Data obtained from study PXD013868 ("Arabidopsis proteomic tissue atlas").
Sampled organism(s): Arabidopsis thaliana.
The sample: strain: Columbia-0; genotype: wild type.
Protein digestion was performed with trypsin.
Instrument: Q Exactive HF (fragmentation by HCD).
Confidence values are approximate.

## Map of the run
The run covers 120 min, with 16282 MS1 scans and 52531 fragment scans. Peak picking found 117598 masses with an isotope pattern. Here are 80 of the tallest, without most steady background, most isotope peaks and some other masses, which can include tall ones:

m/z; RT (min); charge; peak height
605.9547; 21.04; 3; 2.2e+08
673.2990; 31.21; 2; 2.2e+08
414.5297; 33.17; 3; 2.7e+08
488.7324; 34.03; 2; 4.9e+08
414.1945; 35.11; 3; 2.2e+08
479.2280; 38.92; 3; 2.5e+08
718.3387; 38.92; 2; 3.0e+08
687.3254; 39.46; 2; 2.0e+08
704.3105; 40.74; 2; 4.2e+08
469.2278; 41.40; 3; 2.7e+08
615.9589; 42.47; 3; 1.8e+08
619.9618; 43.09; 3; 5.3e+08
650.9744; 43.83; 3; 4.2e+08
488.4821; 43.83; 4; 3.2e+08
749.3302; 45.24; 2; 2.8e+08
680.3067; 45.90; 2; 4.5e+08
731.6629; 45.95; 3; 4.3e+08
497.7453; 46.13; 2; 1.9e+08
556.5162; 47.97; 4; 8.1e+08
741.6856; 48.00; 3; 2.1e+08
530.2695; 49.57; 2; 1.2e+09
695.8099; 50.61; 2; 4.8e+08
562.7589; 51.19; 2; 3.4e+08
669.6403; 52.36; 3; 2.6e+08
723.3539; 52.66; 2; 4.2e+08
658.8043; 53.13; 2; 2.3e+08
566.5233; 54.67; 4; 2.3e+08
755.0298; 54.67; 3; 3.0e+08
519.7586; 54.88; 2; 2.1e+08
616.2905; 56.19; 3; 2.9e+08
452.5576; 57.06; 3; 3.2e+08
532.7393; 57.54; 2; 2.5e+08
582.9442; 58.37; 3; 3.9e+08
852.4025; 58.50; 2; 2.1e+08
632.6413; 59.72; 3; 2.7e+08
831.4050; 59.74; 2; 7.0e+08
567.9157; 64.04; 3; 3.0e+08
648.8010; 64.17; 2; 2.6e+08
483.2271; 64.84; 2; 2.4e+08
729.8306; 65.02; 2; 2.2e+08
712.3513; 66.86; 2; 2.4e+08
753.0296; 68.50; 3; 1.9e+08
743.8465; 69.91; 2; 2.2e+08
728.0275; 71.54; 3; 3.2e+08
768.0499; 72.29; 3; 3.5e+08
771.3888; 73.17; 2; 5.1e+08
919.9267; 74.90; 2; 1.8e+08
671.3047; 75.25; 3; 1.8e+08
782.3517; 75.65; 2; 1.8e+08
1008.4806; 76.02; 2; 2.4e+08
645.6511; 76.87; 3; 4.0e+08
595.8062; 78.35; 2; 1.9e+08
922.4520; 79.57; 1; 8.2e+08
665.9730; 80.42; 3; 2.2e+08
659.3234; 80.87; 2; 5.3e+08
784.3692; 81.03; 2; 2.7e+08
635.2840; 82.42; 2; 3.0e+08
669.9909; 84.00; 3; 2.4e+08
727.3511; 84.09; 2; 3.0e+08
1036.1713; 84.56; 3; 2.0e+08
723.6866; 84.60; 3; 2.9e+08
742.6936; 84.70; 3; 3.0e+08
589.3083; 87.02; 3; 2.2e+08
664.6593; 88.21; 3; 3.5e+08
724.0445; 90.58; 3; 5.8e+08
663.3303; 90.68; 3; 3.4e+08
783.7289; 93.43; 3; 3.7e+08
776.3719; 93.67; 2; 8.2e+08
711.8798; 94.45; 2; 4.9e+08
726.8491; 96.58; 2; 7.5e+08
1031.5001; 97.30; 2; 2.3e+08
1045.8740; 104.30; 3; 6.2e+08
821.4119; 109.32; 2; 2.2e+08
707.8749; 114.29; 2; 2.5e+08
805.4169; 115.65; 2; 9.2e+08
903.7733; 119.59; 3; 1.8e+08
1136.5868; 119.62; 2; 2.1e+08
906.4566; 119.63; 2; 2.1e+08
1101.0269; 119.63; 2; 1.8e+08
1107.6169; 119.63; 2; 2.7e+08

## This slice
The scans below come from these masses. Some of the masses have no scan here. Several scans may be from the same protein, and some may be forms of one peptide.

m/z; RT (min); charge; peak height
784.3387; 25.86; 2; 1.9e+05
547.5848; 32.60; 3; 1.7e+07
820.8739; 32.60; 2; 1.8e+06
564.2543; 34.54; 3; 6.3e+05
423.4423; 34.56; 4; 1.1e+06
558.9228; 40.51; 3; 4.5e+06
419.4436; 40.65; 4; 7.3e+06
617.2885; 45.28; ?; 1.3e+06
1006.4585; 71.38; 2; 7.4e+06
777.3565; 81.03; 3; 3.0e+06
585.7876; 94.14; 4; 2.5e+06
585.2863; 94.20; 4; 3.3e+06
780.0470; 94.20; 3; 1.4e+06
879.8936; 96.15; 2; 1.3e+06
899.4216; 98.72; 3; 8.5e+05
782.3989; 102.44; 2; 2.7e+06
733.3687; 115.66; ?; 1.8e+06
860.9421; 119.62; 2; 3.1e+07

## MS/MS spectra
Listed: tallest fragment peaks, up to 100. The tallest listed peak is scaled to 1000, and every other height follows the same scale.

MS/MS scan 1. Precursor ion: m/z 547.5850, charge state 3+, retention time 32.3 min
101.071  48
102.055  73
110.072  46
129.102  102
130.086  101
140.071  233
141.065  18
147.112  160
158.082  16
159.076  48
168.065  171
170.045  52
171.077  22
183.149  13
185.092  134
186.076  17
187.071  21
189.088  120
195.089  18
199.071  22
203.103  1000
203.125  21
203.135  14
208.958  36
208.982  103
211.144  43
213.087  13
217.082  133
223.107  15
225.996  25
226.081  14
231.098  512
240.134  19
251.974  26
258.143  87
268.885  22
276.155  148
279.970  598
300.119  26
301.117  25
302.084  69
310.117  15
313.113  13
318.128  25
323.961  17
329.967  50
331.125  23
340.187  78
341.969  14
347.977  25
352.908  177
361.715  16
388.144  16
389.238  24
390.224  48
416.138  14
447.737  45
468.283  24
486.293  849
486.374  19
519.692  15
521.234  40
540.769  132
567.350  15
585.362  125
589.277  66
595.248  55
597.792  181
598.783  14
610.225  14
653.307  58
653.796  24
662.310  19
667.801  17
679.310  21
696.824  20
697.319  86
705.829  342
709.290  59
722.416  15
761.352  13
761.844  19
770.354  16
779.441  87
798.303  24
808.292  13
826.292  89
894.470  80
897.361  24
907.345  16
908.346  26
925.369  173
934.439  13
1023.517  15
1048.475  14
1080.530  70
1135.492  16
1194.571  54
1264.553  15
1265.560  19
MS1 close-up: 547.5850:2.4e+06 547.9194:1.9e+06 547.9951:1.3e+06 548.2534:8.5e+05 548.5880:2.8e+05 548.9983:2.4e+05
Peptide call: TESENGEDGHVPLEK, 99%
Labelled peaks: 102.055: imm. E | 110.072: imm. H | 129.102: y1-H2O | 130.086: y1-NH3 | 147.112: y1 | 159.076: internal GE-CO | 183.149: internal PL-CO | 187.071: internal GE | 189.088: internal ES-CO | 195.089: internal GH | 199.071: internal ES-H2O | 203.103: a2 | 211.144: internal PL | 213.087: b2-H2O | 217.082: internal ES | 231.098: b2 | 258.143: y2-H2O | 276.155: y2 | 300.119: b3-H2O | 310.117: internal DGH | 313.113: internal SEN-H2O | 318.128: b3 | 331.125: internal SEN | 340.187: internal PLE | 361.715: y6++ | 388.144: internal SENG | 389.238: y3 | 390.224: y7++ | 416.138: internal NGED | 447.737: y8++ | 468.283: y4-H2O | 486.293: y4 | 519.692: b10-H2O++ | 540.769: y10++ | 567.350: y5-H2O | 585.362: y5 | 589.277: y11-NH3++ | 597.792: y11++ | 653.307: y12-H2O++ | 653.796: y12-NH3++ | 662.310: y12++ | 696.824: y13-H2O++ | 697.319: y13-NH3++ | 705.829: y13++ | 722.416: y6 | 761.352: y14-H2O++ | 761.844: y14-NH3++ | 770.354: y14++ | 779.441: y7 | 894.470: y8 | 1023.517: y9 | 1080.530: y10 | 1194.571: y11

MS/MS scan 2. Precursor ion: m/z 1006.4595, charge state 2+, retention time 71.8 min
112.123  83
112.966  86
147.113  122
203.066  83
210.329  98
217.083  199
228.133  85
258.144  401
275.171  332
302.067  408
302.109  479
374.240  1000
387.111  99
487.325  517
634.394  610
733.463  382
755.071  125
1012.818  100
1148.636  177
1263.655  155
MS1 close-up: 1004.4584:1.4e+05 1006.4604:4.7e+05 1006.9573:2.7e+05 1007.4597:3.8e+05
Peptide call: TDSDSDQDSDNVVFIVQK, 99%
Labelled peaks: 147.113: y1 | 203.066: internal DS | 217.083: b2 | 228.133: internal VQ | 258.144: y2-NH3 | 275.171: y2 | 374.240: y3 | 487.325: y4 | 634.394: y5 | 733.463: y6 | 1148.636: y10 | 1263.655: y11

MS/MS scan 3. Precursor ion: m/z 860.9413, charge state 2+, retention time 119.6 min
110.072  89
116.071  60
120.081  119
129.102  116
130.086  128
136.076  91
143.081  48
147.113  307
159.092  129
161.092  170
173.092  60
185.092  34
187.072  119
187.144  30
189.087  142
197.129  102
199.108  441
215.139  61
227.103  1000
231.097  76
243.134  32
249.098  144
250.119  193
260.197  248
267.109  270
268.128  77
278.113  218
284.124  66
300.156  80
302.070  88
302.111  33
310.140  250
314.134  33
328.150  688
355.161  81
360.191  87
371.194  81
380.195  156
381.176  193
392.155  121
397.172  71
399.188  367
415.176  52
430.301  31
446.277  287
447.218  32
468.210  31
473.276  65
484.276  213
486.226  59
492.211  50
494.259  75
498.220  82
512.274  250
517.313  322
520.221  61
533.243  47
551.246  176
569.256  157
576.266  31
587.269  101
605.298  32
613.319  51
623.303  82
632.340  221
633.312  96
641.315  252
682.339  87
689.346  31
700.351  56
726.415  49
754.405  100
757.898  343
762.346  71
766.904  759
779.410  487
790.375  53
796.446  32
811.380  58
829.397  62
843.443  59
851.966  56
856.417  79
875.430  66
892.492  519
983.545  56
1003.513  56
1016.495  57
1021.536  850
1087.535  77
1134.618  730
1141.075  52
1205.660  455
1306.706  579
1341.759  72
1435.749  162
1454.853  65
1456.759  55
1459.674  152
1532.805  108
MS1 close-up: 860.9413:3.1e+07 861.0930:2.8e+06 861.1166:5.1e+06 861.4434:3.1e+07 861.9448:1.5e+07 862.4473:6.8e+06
Peptide call: TSPETALEIFDAWIK, 99%
Labelled peaks: 120.081: imm. F | 129.102: y1-H2O | 130.086: y1-NH3 | 147.113: y1 | 159.092: imm. W | 161.092: a2 | 173.092: internal TA | 185.092: internal SP | 187.072: internal DA | 189.087: b2 | 199.108: internal PE-CO | 215.139: internal LE-CO | 227.103: internal PE | 231.097: internal ET | 243.134: internal LE | 260.197: y2 | 268.128: b3-H2O | 310.140: internal PET-H2O | 314.134: internal SPE | 328.150: internal PET | 397.172: b4-H2O | 399.188: internal PETA | 446.277: y3 | 498.220: b5-H2O | 512.274: internal PETAL | 517.313: y4 | 520.221: internal FDAW | 569.256: b6-H2O | 587.269: b6 | 632.340: y5 | 641.315: internal PETALE | 682.339: b7-H2O | 700.351: b7 | 757.898: y13-H2O++ | 766.904: y13++ | 779.410: y6 | 811.380: b8-H2O | 829.397: b8 | 892.492: y7 | 1021.536: y8 | 1134.618: y9 | 1205.660: y10 | 1306.706: y11 | 1435.749: y12 | 1532.805: y13

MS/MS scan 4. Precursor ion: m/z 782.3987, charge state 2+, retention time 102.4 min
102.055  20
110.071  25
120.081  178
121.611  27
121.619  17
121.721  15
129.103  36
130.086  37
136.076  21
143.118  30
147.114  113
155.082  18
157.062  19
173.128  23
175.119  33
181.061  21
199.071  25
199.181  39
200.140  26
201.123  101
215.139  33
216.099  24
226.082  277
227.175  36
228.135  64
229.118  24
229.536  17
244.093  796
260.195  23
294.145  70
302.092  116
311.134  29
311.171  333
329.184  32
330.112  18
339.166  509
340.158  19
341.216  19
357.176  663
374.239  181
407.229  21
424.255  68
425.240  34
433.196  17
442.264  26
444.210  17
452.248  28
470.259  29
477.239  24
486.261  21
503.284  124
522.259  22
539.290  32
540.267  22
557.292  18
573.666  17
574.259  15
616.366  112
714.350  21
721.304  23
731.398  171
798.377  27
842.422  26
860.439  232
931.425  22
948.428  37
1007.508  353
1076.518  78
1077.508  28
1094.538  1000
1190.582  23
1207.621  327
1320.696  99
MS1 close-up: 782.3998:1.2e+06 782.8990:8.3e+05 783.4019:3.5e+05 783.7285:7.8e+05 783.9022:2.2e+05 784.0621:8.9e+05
Peptide call: ENLLSFEDLENLK, 99%
Labelled peaks: 102.055: a1 | 120.081: imm. F | 129.103: y1-H2O | 130.086: y1-NH3 | 147.114: y1 | 173.128: internal LS-CO | 199.181: internal LL-CO | 200.140: internal NL-CO | 201.123: internal LS | 216.099: a2 | 226.082: b2-H2O | 227.175: internal LL | 228.135: internal NL | 229.118: internal DL | 244.093: b2 | 260.195: y2 | 329.184: a3 | 339.166: b3-H2O | 341.216: internal NLL | 357.176: b3 | 374.239: y3 | 442.264: a4 | 452.248: b4-H2O | 470.259: b4 | 486.261: y4-NH3 | 503.284: y4 | 539.290: b5-H2O | 540.267: b5-NH3 | 557.292: b5 | 616.366: y5 | 731.398: y6 | 842.422: y7-H2O | 860.439: y7 | 948.428: b8 | 1007.508: y8 | 1076.518: y9-H2O | 1077.508: y9-NH3 | 1094.538: y9 | 1190.582: y10-NH3 | 1207.621: y10 | 1320.696: y11

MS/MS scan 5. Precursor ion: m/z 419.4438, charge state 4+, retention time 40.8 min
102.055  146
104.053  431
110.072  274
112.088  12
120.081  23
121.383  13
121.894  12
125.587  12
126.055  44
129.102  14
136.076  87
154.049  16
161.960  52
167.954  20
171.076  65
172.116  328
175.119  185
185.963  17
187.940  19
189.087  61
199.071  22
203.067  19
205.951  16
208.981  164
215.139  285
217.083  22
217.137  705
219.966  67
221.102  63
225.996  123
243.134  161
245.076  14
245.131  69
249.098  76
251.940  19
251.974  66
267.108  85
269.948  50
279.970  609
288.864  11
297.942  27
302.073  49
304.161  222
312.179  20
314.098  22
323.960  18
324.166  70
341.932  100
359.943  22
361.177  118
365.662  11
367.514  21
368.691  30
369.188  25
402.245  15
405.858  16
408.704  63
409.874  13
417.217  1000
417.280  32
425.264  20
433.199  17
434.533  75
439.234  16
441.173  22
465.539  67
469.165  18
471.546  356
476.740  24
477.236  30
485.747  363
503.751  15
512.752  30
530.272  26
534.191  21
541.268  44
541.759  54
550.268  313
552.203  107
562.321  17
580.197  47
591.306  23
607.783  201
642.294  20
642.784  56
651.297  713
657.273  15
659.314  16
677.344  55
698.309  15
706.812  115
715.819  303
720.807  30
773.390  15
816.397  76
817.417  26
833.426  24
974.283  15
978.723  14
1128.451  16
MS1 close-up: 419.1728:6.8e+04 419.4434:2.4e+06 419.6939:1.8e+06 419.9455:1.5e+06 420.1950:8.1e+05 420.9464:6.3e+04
Peptide call: MLESDEHPFREER, 99%
Labelled peaks: 102.055: imm. E | 104.053: imm. M | 110.072: imm. H | 112.088: imm. R-NH3 | 120.081: imm. F | 175.119: y1 | 189.087: internal ES-CO | 199.071: internal ES-H2O | 203.067: internal SD | 215.139: internal LE-CO | 217.083: internal ES | 217.137: a2 | 243.134: internal LE | 245.076: internal DE | 245.131: b2 | 249.098: internal EH-H2O | 267.108: internal EH | 304.161: y2 | 324.166: y7+++ | 368.691: y5++ | 408.704: y6-NH3++ | 417.217: y6++ | 434.533: y10+++ | 469.165: internal SDEH | 476.740: y7-H2O++ | 477.236: y7-NH3++ | 485.747: y7++ | 530.272: internal PFRE | 541.759: y8-NH3++ | 550.268: y8++ | 607.783: y9++ | 642.294: y10-H2O++ | 642.784: y10-NH3++ | 651.297: y10++ | 659.314: internal PFREE | 706.812: y11-H2O++ | 715.819: y11++ | 816.397: y6-NH3 | 833.426: y6

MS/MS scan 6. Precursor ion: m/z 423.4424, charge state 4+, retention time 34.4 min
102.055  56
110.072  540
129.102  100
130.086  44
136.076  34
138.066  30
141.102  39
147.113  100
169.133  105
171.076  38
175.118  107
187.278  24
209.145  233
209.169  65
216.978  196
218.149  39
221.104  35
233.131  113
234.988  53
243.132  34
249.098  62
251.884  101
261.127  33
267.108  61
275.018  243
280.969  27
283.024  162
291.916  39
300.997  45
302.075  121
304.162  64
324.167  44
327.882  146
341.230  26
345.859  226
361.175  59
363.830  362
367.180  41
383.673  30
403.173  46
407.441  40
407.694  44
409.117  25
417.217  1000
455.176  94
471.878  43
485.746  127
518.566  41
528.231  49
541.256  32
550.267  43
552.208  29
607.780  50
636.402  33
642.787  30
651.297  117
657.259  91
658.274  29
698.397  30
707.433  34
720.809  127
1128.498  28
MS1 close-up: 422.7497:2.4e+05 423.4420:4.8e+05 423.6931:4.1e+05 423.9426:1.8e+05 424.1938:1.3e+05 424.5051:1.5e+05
Relative to scan 5, the neutral mass is about 15.99 Da heavier. Recurring here: that scan's y1, y2, y6++, y7++, y7+++, y8++, y9++ and y10++. Shifted by that mass: scan 5's b2 to 261.127.
Peptide call: M[Oxidation]LESDEHPFREER, 99%
Labelled peaks: 102.055: imm. E | 110.072: imm. H | 175.118: y1 | 233.131: a2 | 261.127: b2 | 304.162: y2 | 324.167: y7+++ | 367.180: y8+++ | 407.441: prec-CH4SO++++ | 407.694: prec-CH4SO++++ isotope | 417.217: y6++ | 485.746: y7++ | 528.231: b5-CH4SO | 550.267: y8++ | 607.780: y9++ | 642.787: y10-NH3++ | 651.297: y10++

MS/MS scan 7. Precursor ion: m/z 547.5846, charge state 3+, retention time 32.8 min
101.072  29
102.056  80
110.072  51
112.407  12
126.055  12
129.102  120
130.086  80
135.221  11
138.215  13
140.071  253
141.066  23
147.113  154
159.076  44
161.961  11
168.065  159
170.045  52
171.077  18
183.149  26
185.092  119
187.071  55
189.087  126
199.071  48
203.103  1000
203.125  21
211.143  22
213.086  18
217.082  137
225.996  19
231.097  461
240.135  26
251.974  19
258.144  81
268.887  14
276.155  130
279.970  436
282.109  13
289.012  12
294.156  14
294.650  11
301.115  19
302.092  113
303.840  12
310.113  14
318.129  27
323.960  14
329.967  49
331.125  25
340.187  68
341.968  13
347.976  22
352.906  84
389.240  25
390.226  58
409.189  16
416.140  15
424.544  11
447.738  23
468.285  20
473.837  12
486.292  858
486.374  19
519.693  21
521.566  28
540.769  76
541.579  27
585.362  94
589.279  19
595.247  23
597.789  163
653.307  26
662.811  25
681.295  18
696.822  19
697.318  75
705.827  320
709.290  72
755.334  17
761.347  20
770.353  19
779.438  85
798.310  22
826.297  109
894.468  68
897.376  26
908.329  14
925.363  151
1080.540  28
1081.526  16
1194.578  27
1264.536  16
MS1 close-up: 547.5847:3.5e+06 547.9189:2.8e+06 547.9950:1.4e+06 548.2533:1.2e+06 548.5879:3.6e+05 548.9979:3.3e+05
The same precursor as scan 1. Recurring here: that scan's y8, y8++, y10, y10++, y11, y11++, y13++ and y14++.
Peptide call: TESENGEDGHVPLEK, 99%
Labelled peaks: 102.056: imm. E | 110.072: imm. H | 129.102: y1-H2O | 130.086: y1-NH3 | 147.113: y1 | 159.076: internal GE-CO | 183.149: internal PL-CO | 187.071: internal GE | 189.087: internal ES-CO | 199.071: internal ES-H2O | 203.103: a2 | 211.143: internal PL | 213.086: b2-H2O | 217.082: internal ES | 231.097: b2 | 258.144: y2-H2O | 276.155: y2 | 294.156: internal GHV | 301.115: internal ENG | 310.113: internal DGH | 318.129: b3 | 331.125: internal SEN | 340.187: internal PLE | 389.240: y3 | 390.226: y7++ | 416.140: internal NGED | 447.738: y8++ | 468.285: y4-H2O | 486.292: y4 | 519.693: b10-H2O++ | 540.769: y10++ | 541.579: prec-H2O+++ | 585.362: y5 | 589.279: y11-NH3++ | 597.789: y11++ | 653.307: y12-H2O++ | 696.822: y13-H2O++ | 697.318: y13-NH3++ | 705.827: y13++ | 761.347: y14-H2O++ | 770.353: y14++ | 779.438: y7 | 894.468: y8 | 1080.540: y10 | 1194.578: y11

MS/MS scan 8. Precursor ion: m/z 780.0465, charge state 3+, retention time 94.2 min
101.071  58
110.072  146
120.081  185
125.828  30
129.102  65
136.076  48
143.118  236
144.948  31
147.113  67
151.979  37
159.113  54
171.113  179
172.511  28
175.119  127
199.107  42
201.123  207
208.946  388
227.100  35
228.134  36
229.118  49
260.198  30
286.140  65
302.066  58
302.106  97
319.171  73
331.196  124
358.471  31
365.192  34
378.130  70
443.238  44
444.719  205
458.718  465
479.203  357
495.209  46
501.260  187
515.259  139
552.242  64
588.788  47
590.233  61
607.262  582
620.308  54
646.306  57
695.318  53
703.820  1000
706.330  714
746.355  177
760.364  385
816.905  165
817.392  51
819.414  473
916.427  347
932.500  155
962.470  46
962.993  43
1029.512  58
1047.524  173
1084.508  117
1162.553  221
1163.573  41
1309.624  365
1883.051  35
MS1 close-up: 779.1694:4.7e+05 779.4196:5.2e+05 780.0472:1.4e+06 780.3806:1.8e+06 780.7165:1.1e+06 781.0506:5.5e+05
Peptide call: AVDEHLNHIFDDLLVQC[Carbamidomethyl]GSR, 99%
Labelled peaks: 101.071: imm. Q | 110.072: imm. H | 120.081: imm. F | 143.118: a2 | 171.113: b2 | 175.119: y1 | 201.123: internal DL-CO | 228.134: internal LN | 229.118: internal DL | 286.140: b3 | 319.171: y3 | 365.192: internal HLN | 378.130: internal FDD | 458.718: b8++ | 479.203: y4 | 515.259: b9++ | 552.242: b5 | 588.788: b10++ | 590.233: y5-NH3 | 607.262: y5 | 646.306: b11++ | 703.820: b12++ | 706.330: y6 | 760.364: b13++ | 816.905: b14++ | 819.414: y7 | 916.427: b8 | 932.500: y8 | 962.470: y16++ | 1029.512: b9 | 1047.524: y9 | 1084.508: y18++ | 1162.553: y10 | 1309.624: y11

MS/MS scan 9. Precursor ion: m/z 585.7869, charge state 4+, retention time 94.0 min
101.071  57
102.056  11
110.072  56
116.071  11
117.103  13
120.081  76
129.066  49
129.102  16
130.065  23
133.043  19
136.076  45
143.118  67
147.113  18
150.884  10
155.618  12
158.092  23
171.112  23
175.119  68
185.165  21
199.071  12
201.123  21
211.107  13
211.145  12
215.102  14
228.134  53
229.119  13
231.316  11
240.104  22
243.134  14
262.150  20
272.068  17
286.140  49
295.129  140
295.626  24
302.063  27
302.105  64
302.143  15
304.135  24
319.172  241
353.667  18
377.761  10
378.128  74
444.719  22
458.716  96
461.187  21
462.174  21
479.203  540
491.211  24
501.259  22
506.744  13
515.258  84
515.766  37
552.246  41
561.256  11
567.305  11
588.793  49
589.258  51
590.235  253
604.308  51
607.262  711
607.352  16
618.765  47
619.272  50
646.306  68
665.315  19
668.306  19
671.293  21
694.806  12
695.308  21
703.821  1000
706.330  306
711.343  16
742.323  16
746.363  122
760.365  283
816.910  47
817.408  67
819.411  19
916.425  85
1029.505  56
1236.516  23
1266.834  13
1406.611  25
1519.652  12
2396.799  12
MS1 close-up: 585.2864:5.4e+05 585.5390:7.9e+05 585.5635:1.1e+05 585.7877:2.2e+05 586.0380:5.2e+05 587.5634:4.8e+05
Peptide call: AVDEHLNHIFDDLLVQC[Carbamidomethyl]GSR isolated at M+2, 99%
Labelled peaks: 101.071: imm. Q | 102.056: imm. E | 110.072: imm. H | 120.081: imm. F | 133.043: imm. C(cam) | 143.118: a2 | 158.092: y1-NH3 | 171.112: b2 | 175.119: y1 | 201.123: internal DL-CO | 215.102: internal VD | 228.134: internal LN | 229.119: internal DL | 240.104: y4++ | 262.150: y2 | 286.140: b3 | 295.129: y5-H2O++ | 302.143: y3-NH3 | 304.135: y5++ | 319.172: y3 | 353.667: y6++ | 378.128: internal FDD | 458.716: b8++ | 461.187: y4-H2O | 462.174: y4-NH3 | 479.203: y4 | 491.211: internal IFDD | 506.744: b9-NH3++ | 515.258: b9++ | 552.246: b5 | 588.793: b10++ | 589.258: y5-H2O | 590.235: y5-NH3 | 607.262: y5 | 646.306: b11++ | 694.806: b12-H2O++ | 695.308: b12-NH3++ | 703.821: b12++ | 706.330: y6 | 760.365: b13++ | 816.910: b14++ | 817.408: b14++ isotope | 819.411: y7 | 916.425: b8 | 1029.505: b9

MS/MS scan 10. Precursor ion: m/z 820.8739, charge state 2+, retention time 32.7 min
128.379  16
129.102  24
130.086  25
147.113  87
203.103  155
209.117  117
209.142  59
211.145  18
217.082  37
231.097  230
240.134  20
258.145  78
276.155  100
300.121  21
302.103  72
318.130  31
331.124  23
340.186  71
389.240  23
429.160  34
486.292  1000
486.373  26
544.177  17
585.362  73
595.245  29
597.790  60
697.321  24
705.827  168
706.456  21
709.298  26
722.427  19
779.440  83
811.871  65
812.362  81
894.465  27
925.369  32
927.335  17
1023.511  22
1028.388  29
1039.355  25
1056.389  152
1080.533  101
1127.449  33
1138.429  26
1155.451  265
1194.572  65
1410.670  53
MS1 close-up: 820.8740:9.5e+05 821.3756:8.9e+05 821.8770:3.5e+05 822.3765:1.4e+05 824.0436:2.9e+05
Same neutral mass as scan 1, in a different charge state and at about the same time. Recurring here: scan 1's y6, y7, y8, y9, y10, y11, y11++ and y13++.
Peptide call: TESENGEDGHVPLEK, 99%
Labelled peaks: 129.102: y1-H2O | 130.086: y1-NH3 | 147.113: y1 | 203.103: a2 | 211.145: internal PL | 217.082: internal ES | 231.097: b2 | 258.145: y2-H2O | 276.155: y2 | 300.121: b3-H2O | 318.130: b3 | 331.124: internal SEN | 340.186: internal PLE | 389.240: y3 | 429.160: b4-H2O | 486.292: y4 | 585.362: y5 | 597.790: y11++ | 697.321: y13-NH3++ | 705.827: y13++ | 722.427: y6 | 779.440: y7 | 811.871: prec-H2O++ | 812.362: prec-NH3++ | 894.465: y8 | 1023.511: y9 | 1028.388: a10 | 1039.355: b10-NH3 | 1056.389: b10 | 1080.533: y10 | 1138.429: b11-NH3 | 1155.451: b11 | 1194.572: y11

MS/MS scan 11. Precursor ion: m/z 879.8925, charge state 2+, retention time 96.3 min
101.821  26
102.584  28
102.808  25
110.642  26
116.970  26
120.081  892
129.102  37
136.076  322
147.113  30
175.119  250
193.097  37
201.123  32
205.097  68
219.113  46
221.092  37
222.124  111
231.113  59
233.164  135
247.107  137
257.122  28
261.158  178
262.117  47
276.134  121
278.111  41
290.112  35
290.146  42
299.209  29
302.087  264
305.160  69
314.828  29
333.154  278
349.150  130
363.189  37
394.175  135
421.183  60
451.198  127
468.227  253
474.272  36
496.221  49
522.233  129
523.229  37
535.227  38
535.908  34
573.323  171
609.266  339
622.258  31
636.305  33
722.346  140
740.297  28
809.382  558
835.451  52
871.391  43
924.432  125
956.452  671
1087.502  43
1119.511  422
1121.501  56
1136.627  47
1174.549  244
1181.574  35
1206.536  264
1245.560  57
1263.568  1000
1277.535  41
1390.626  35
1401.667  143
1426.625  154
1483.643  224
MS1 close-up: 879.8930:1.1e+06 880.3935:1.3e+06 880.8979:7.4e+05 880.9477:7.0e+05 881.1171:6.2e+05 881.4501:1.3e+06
Peptide call: GAFGYGSYFSLSTMDR, 99%
Labelled peaks: 120.081: imm. F | 136.076: imm. Y | 175.119: y1 | 193.097: internal GY-CO | 201.123: internal SL | 205.097: internal FG | 219.113: internal AF | 221.092: internal GY | 276.134: b3 | 278.111: internal GYG | 290.146: y2 | 305.160: a4 | 333.154: b4 | 421.183: y3 | 468.227: a5 | 496.221: b5 | 522.233: y4 | 535.227: b6-H2O | 609.266: y5 | 622.258: b7-H2O | 722.346: y6 | 809.382: y7 | 871.391: prec-NH3++ | 956.452: y8 | 1119.511: y9 | 1206.536: y10 | 1245.560: y11-H2O | 1263.568: y11 | 1426.625: y12 | 1483.643: y13

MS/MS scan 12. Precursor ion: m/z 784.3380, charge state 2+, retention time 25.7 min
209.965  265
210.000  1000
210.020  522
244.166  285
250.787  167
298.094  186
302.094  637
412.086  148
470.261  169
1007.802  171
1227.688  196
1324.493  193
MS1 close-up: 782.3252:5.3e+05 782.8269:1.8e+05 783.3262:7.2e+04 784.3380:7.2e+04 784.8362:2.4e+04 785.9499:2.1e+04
Peptide call: HC[Carbamidomethyl]ENEAVEEPEPK, 90%
Labelled peaks: 244.166: y2 | 298.094: b2 | 470.261: y4 | 1324.493: b11

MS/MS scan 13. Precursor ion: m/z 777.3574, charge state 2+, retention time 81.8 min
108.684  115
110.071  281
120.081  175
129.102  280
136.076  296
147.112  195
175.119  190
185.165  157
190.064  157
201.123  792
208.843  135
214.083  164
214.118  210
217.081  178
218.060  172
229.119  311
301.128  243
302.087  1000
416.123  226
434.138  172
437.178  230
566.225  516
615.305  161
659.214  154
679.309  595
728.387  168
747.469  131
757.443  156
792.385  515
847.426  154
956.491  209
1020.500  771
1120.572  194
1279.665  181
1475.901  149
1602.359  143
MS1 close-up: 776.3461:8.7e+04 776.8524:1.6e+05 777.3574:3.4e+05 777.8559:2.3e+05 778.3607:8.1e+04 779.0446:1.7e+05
Peptide call: GC[Carbamidomethyl]SEVDLLLEM[Oxidation]DR isolated at M+1, 99%
Labelled peaks: 175.119: y1 | 190.064: a2 | 218.060: b2 | 416.123: b4-H2O | 434.138: b4 | 437.178: y3 | 566.225: y4 | 679.309: y5 | 792.385: y6 | 1020.500: y8

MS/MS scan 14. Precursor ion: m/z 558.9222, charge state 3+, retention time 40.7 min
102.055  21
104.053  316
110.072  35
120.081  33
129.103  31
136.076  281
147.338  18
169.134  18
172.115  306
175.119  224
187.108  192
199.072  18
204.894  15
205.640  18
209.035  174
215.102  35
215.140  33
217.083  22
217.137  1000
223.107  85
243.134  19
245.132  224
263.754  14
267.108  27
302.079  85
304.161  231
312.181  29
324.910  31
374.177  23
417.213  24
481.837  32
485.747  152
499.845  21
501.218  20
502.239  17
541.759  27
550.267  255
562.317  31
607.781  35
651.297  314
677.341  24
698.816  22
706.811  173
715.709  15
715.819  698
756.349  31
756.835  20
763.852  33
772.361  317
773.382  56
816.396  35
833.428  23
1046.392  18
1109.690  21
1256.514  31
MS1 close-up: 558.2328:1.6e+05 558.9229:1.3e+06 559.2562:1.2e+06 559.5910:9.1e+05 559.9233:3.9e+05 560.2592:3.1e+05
The same neutral mass as scan 5, at another charge and at about the same time. Shared peaks include scan 5's y2, y6, y6++, y7++, y8++, y9++, y10++ and y11++.
Peptide call: MLESDEHPFREER, 99%
Labelled peaks: 102.055: imm. E | 104.053: imm. M | 110.072: imm. H | 120.081: imm. F | 175.119: y1 | 199.072: internal ES-H2O | 215.140: internal LE-CO | 217.083: internal ES | 217.137: a2 | 243.134: internal LE | 245.132: b2 | 267.108: internal EH | 304.161: y2 | 374.177: b3 | 417.213: y6++ | 485.747: y7++ | 541.759: y8-NH3++ | 550.267: y8++ | 607.781: y9++ | 651.297: y10++ | 706.811: y11-H2O++ | 715.819: y11++ | 763.852: y12-NH3++ | 772.361: y12++ | 816.396: y6-NH3 | 833.428: y6

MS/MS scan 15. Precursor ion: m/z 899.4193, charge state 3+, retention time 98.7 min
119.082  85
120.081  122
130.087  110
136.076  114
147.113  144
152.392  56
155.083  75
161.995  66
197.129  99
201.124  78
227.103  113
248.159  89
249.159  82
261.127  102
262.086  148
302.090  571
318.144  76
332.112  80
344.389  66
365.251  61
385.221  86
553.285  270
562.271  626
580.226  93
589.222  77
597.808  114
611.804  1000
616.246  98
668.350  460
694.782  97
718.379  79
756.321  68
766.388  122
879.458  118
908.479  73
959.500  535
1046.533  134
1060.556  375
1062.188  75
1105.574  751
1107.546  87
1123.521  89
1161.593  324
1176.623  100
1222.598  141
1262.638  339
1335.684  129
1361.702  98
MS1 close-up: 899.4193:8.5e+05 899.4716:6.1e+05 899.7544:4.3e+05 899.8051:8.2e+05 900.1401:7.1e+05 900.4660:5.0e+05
Peptide call: TC[Carbamidomethyl]FEM[Oxidation]YEVTATGLAPEIAYFHTK isolated at M+1, 90%
Labelled peaks: 120.081: imm. F | 130.087: y1-NH3 | 136.076: imm. Y | 147.113: y1 | 248.159: y2 | 262.086: b2 | 385.221: y3 | 553.285: y9++ | 766.388: y6 | 879.458: y7 | 1105.574: y9 | 1176.623: y10

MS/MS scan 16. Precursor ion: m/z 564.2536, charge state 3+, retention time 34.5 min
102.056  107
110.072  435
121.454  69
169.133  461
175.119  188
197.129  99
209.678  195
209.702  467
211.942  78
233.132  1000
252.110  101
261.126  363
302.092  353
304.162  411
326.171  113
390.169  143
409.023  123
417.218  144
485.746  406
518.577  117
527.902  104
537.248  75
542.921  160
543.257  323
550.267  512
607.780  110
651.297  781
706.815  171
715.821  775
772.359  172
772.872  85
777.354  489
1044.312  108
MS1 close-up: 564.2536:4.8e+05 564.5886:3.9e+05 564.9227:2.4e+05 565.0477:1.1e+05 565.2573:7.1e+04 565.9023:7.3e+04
Same neutral mass as scan 6, at another charge and at about the same time. Shared peaks include scan 6's b2, y1, y2, y6++, y7++, y8++, y9++ and y10++.
Peptide call: M[Oxidation]LESDEHPFREER, 99%
Labelled peaks: 102.056: imm. E | 110.072: imm. H | 175.119: y1 | 197.129: b2-CH4SO | 233.132: a2 | 261.126: b2 | 304.162: y2 | 326.171: b3-CH4SO | 390.169: b3 | 417.218: y6++ | 485.746: y7++ | 542.921: prec-CH4SO+++ | 550.267: y8++ | 607.780: y9++ | 651.297: y10++ | 706.815: y11-H2O++ | 715.821: y11++ | 772.359: y12++

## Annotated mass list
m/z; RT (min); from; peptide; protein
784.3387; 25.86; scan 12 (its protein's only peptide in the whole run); HC[Carbamidomethyl]ENEAVEEPEPK; WRKY32 (rests on one peptide)
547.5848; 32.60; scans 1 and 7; TESENGEDGHVPLEK; ARM repeat superfamily protein (F4IVJ8)
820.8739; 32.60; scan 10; TESENGEDGHVPLEK; ARM repeat superfamily protein (F4IVJ8)
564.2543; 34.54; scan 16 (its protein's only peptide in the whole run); M[Oxidation]LESDEHPFREER; non-specific serine/threonine protein kinase (Q0WPA7) (rests on one peptide)
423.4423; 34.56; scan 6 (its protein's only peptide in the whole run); M[Oxidation]LESDEHPFREER; non-specific serine/threonine protein kinase (Q0WPA7) (rests on one peptide)
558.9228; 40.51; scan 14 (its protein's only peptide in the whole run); MLESDEHPFREER; non-specific serine/threonine protein kinase (Q0WPA7) (rests on one peptide)
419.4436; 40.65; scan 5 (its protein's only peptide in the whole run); MLESDEHPFREER; non-specific serine/threonine protein kinase (Q0WPA7) (rests on one peptide)
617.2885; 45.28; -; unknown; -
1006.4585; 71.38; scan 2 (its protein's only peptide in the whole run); TDSDSDQDSDNVVFIVQK; At4g14360 (rests on one peptide)
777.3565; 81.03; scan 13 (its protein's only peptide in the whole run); GC[Carbamidomethyl]SEVDLLLEM[Oxidation]DR isolated at M+1; At4g14360 (rests on one peptide)
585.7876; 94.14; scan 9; AVDEHLNHIFDDLLVQC[Carbamidomethyl]GSR isolated at M+2; ARM repeat superfamily protein (F4IVJ8)
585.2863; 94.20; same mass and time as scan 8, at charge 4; AVDEHLNHIFDDLLVQC[Carbamidomethyl]GSR; ARM repeat superfamily protein (F4IVJ8)
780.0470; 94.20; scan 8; AVDEHLNHIFDDLLVQC[Carbamidomethyl]GSR; ARM repeat superfamily protein (F4IVJ8)
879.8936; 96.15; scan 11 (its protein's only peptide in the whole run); GAFGYGSYFSLSTMDR; PBD1 (or a close relative) (rests on one peptide)
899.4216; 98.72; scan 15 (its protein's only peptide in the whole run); TC[Carbamidomethyl]FEM[Oxidation]YEVTATGLAPEIAYFHTK isolated at M+1; MNS3 (rests on one peptide)
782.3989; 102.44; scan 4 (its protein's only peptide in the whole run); ENLLSFEDLENLK; MNS3 (rests on one peptide)
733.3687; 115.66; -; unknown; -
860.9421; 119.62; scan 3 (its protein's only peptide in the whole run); TSPETALEIFDAWIK; DRT102 (rests on one peptide)

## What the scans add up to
- Scans 1, 7, 8, 9 and 10: 2 peptides of ARM repeat superfamily protein (At2g26780, F4IVJ8). These scans cover residues 1129-1148 and 1652-1666 of its 1826 residues.
- Scans 2 and 13: 2 peptides of Probable methyltransferase PMT3 (At4g14360, Q93YV7). These scans cover residues 530-542 and 578-595 of its 608 residues.
- Scans 4 and 15: 2 peptides of Mannosyl-oligosaccharide 1,2-alpha-mannosidase MNS3 (MNS3, Q93Y37). These scans cover residues 450-462 and 470-492 of its 624 residues.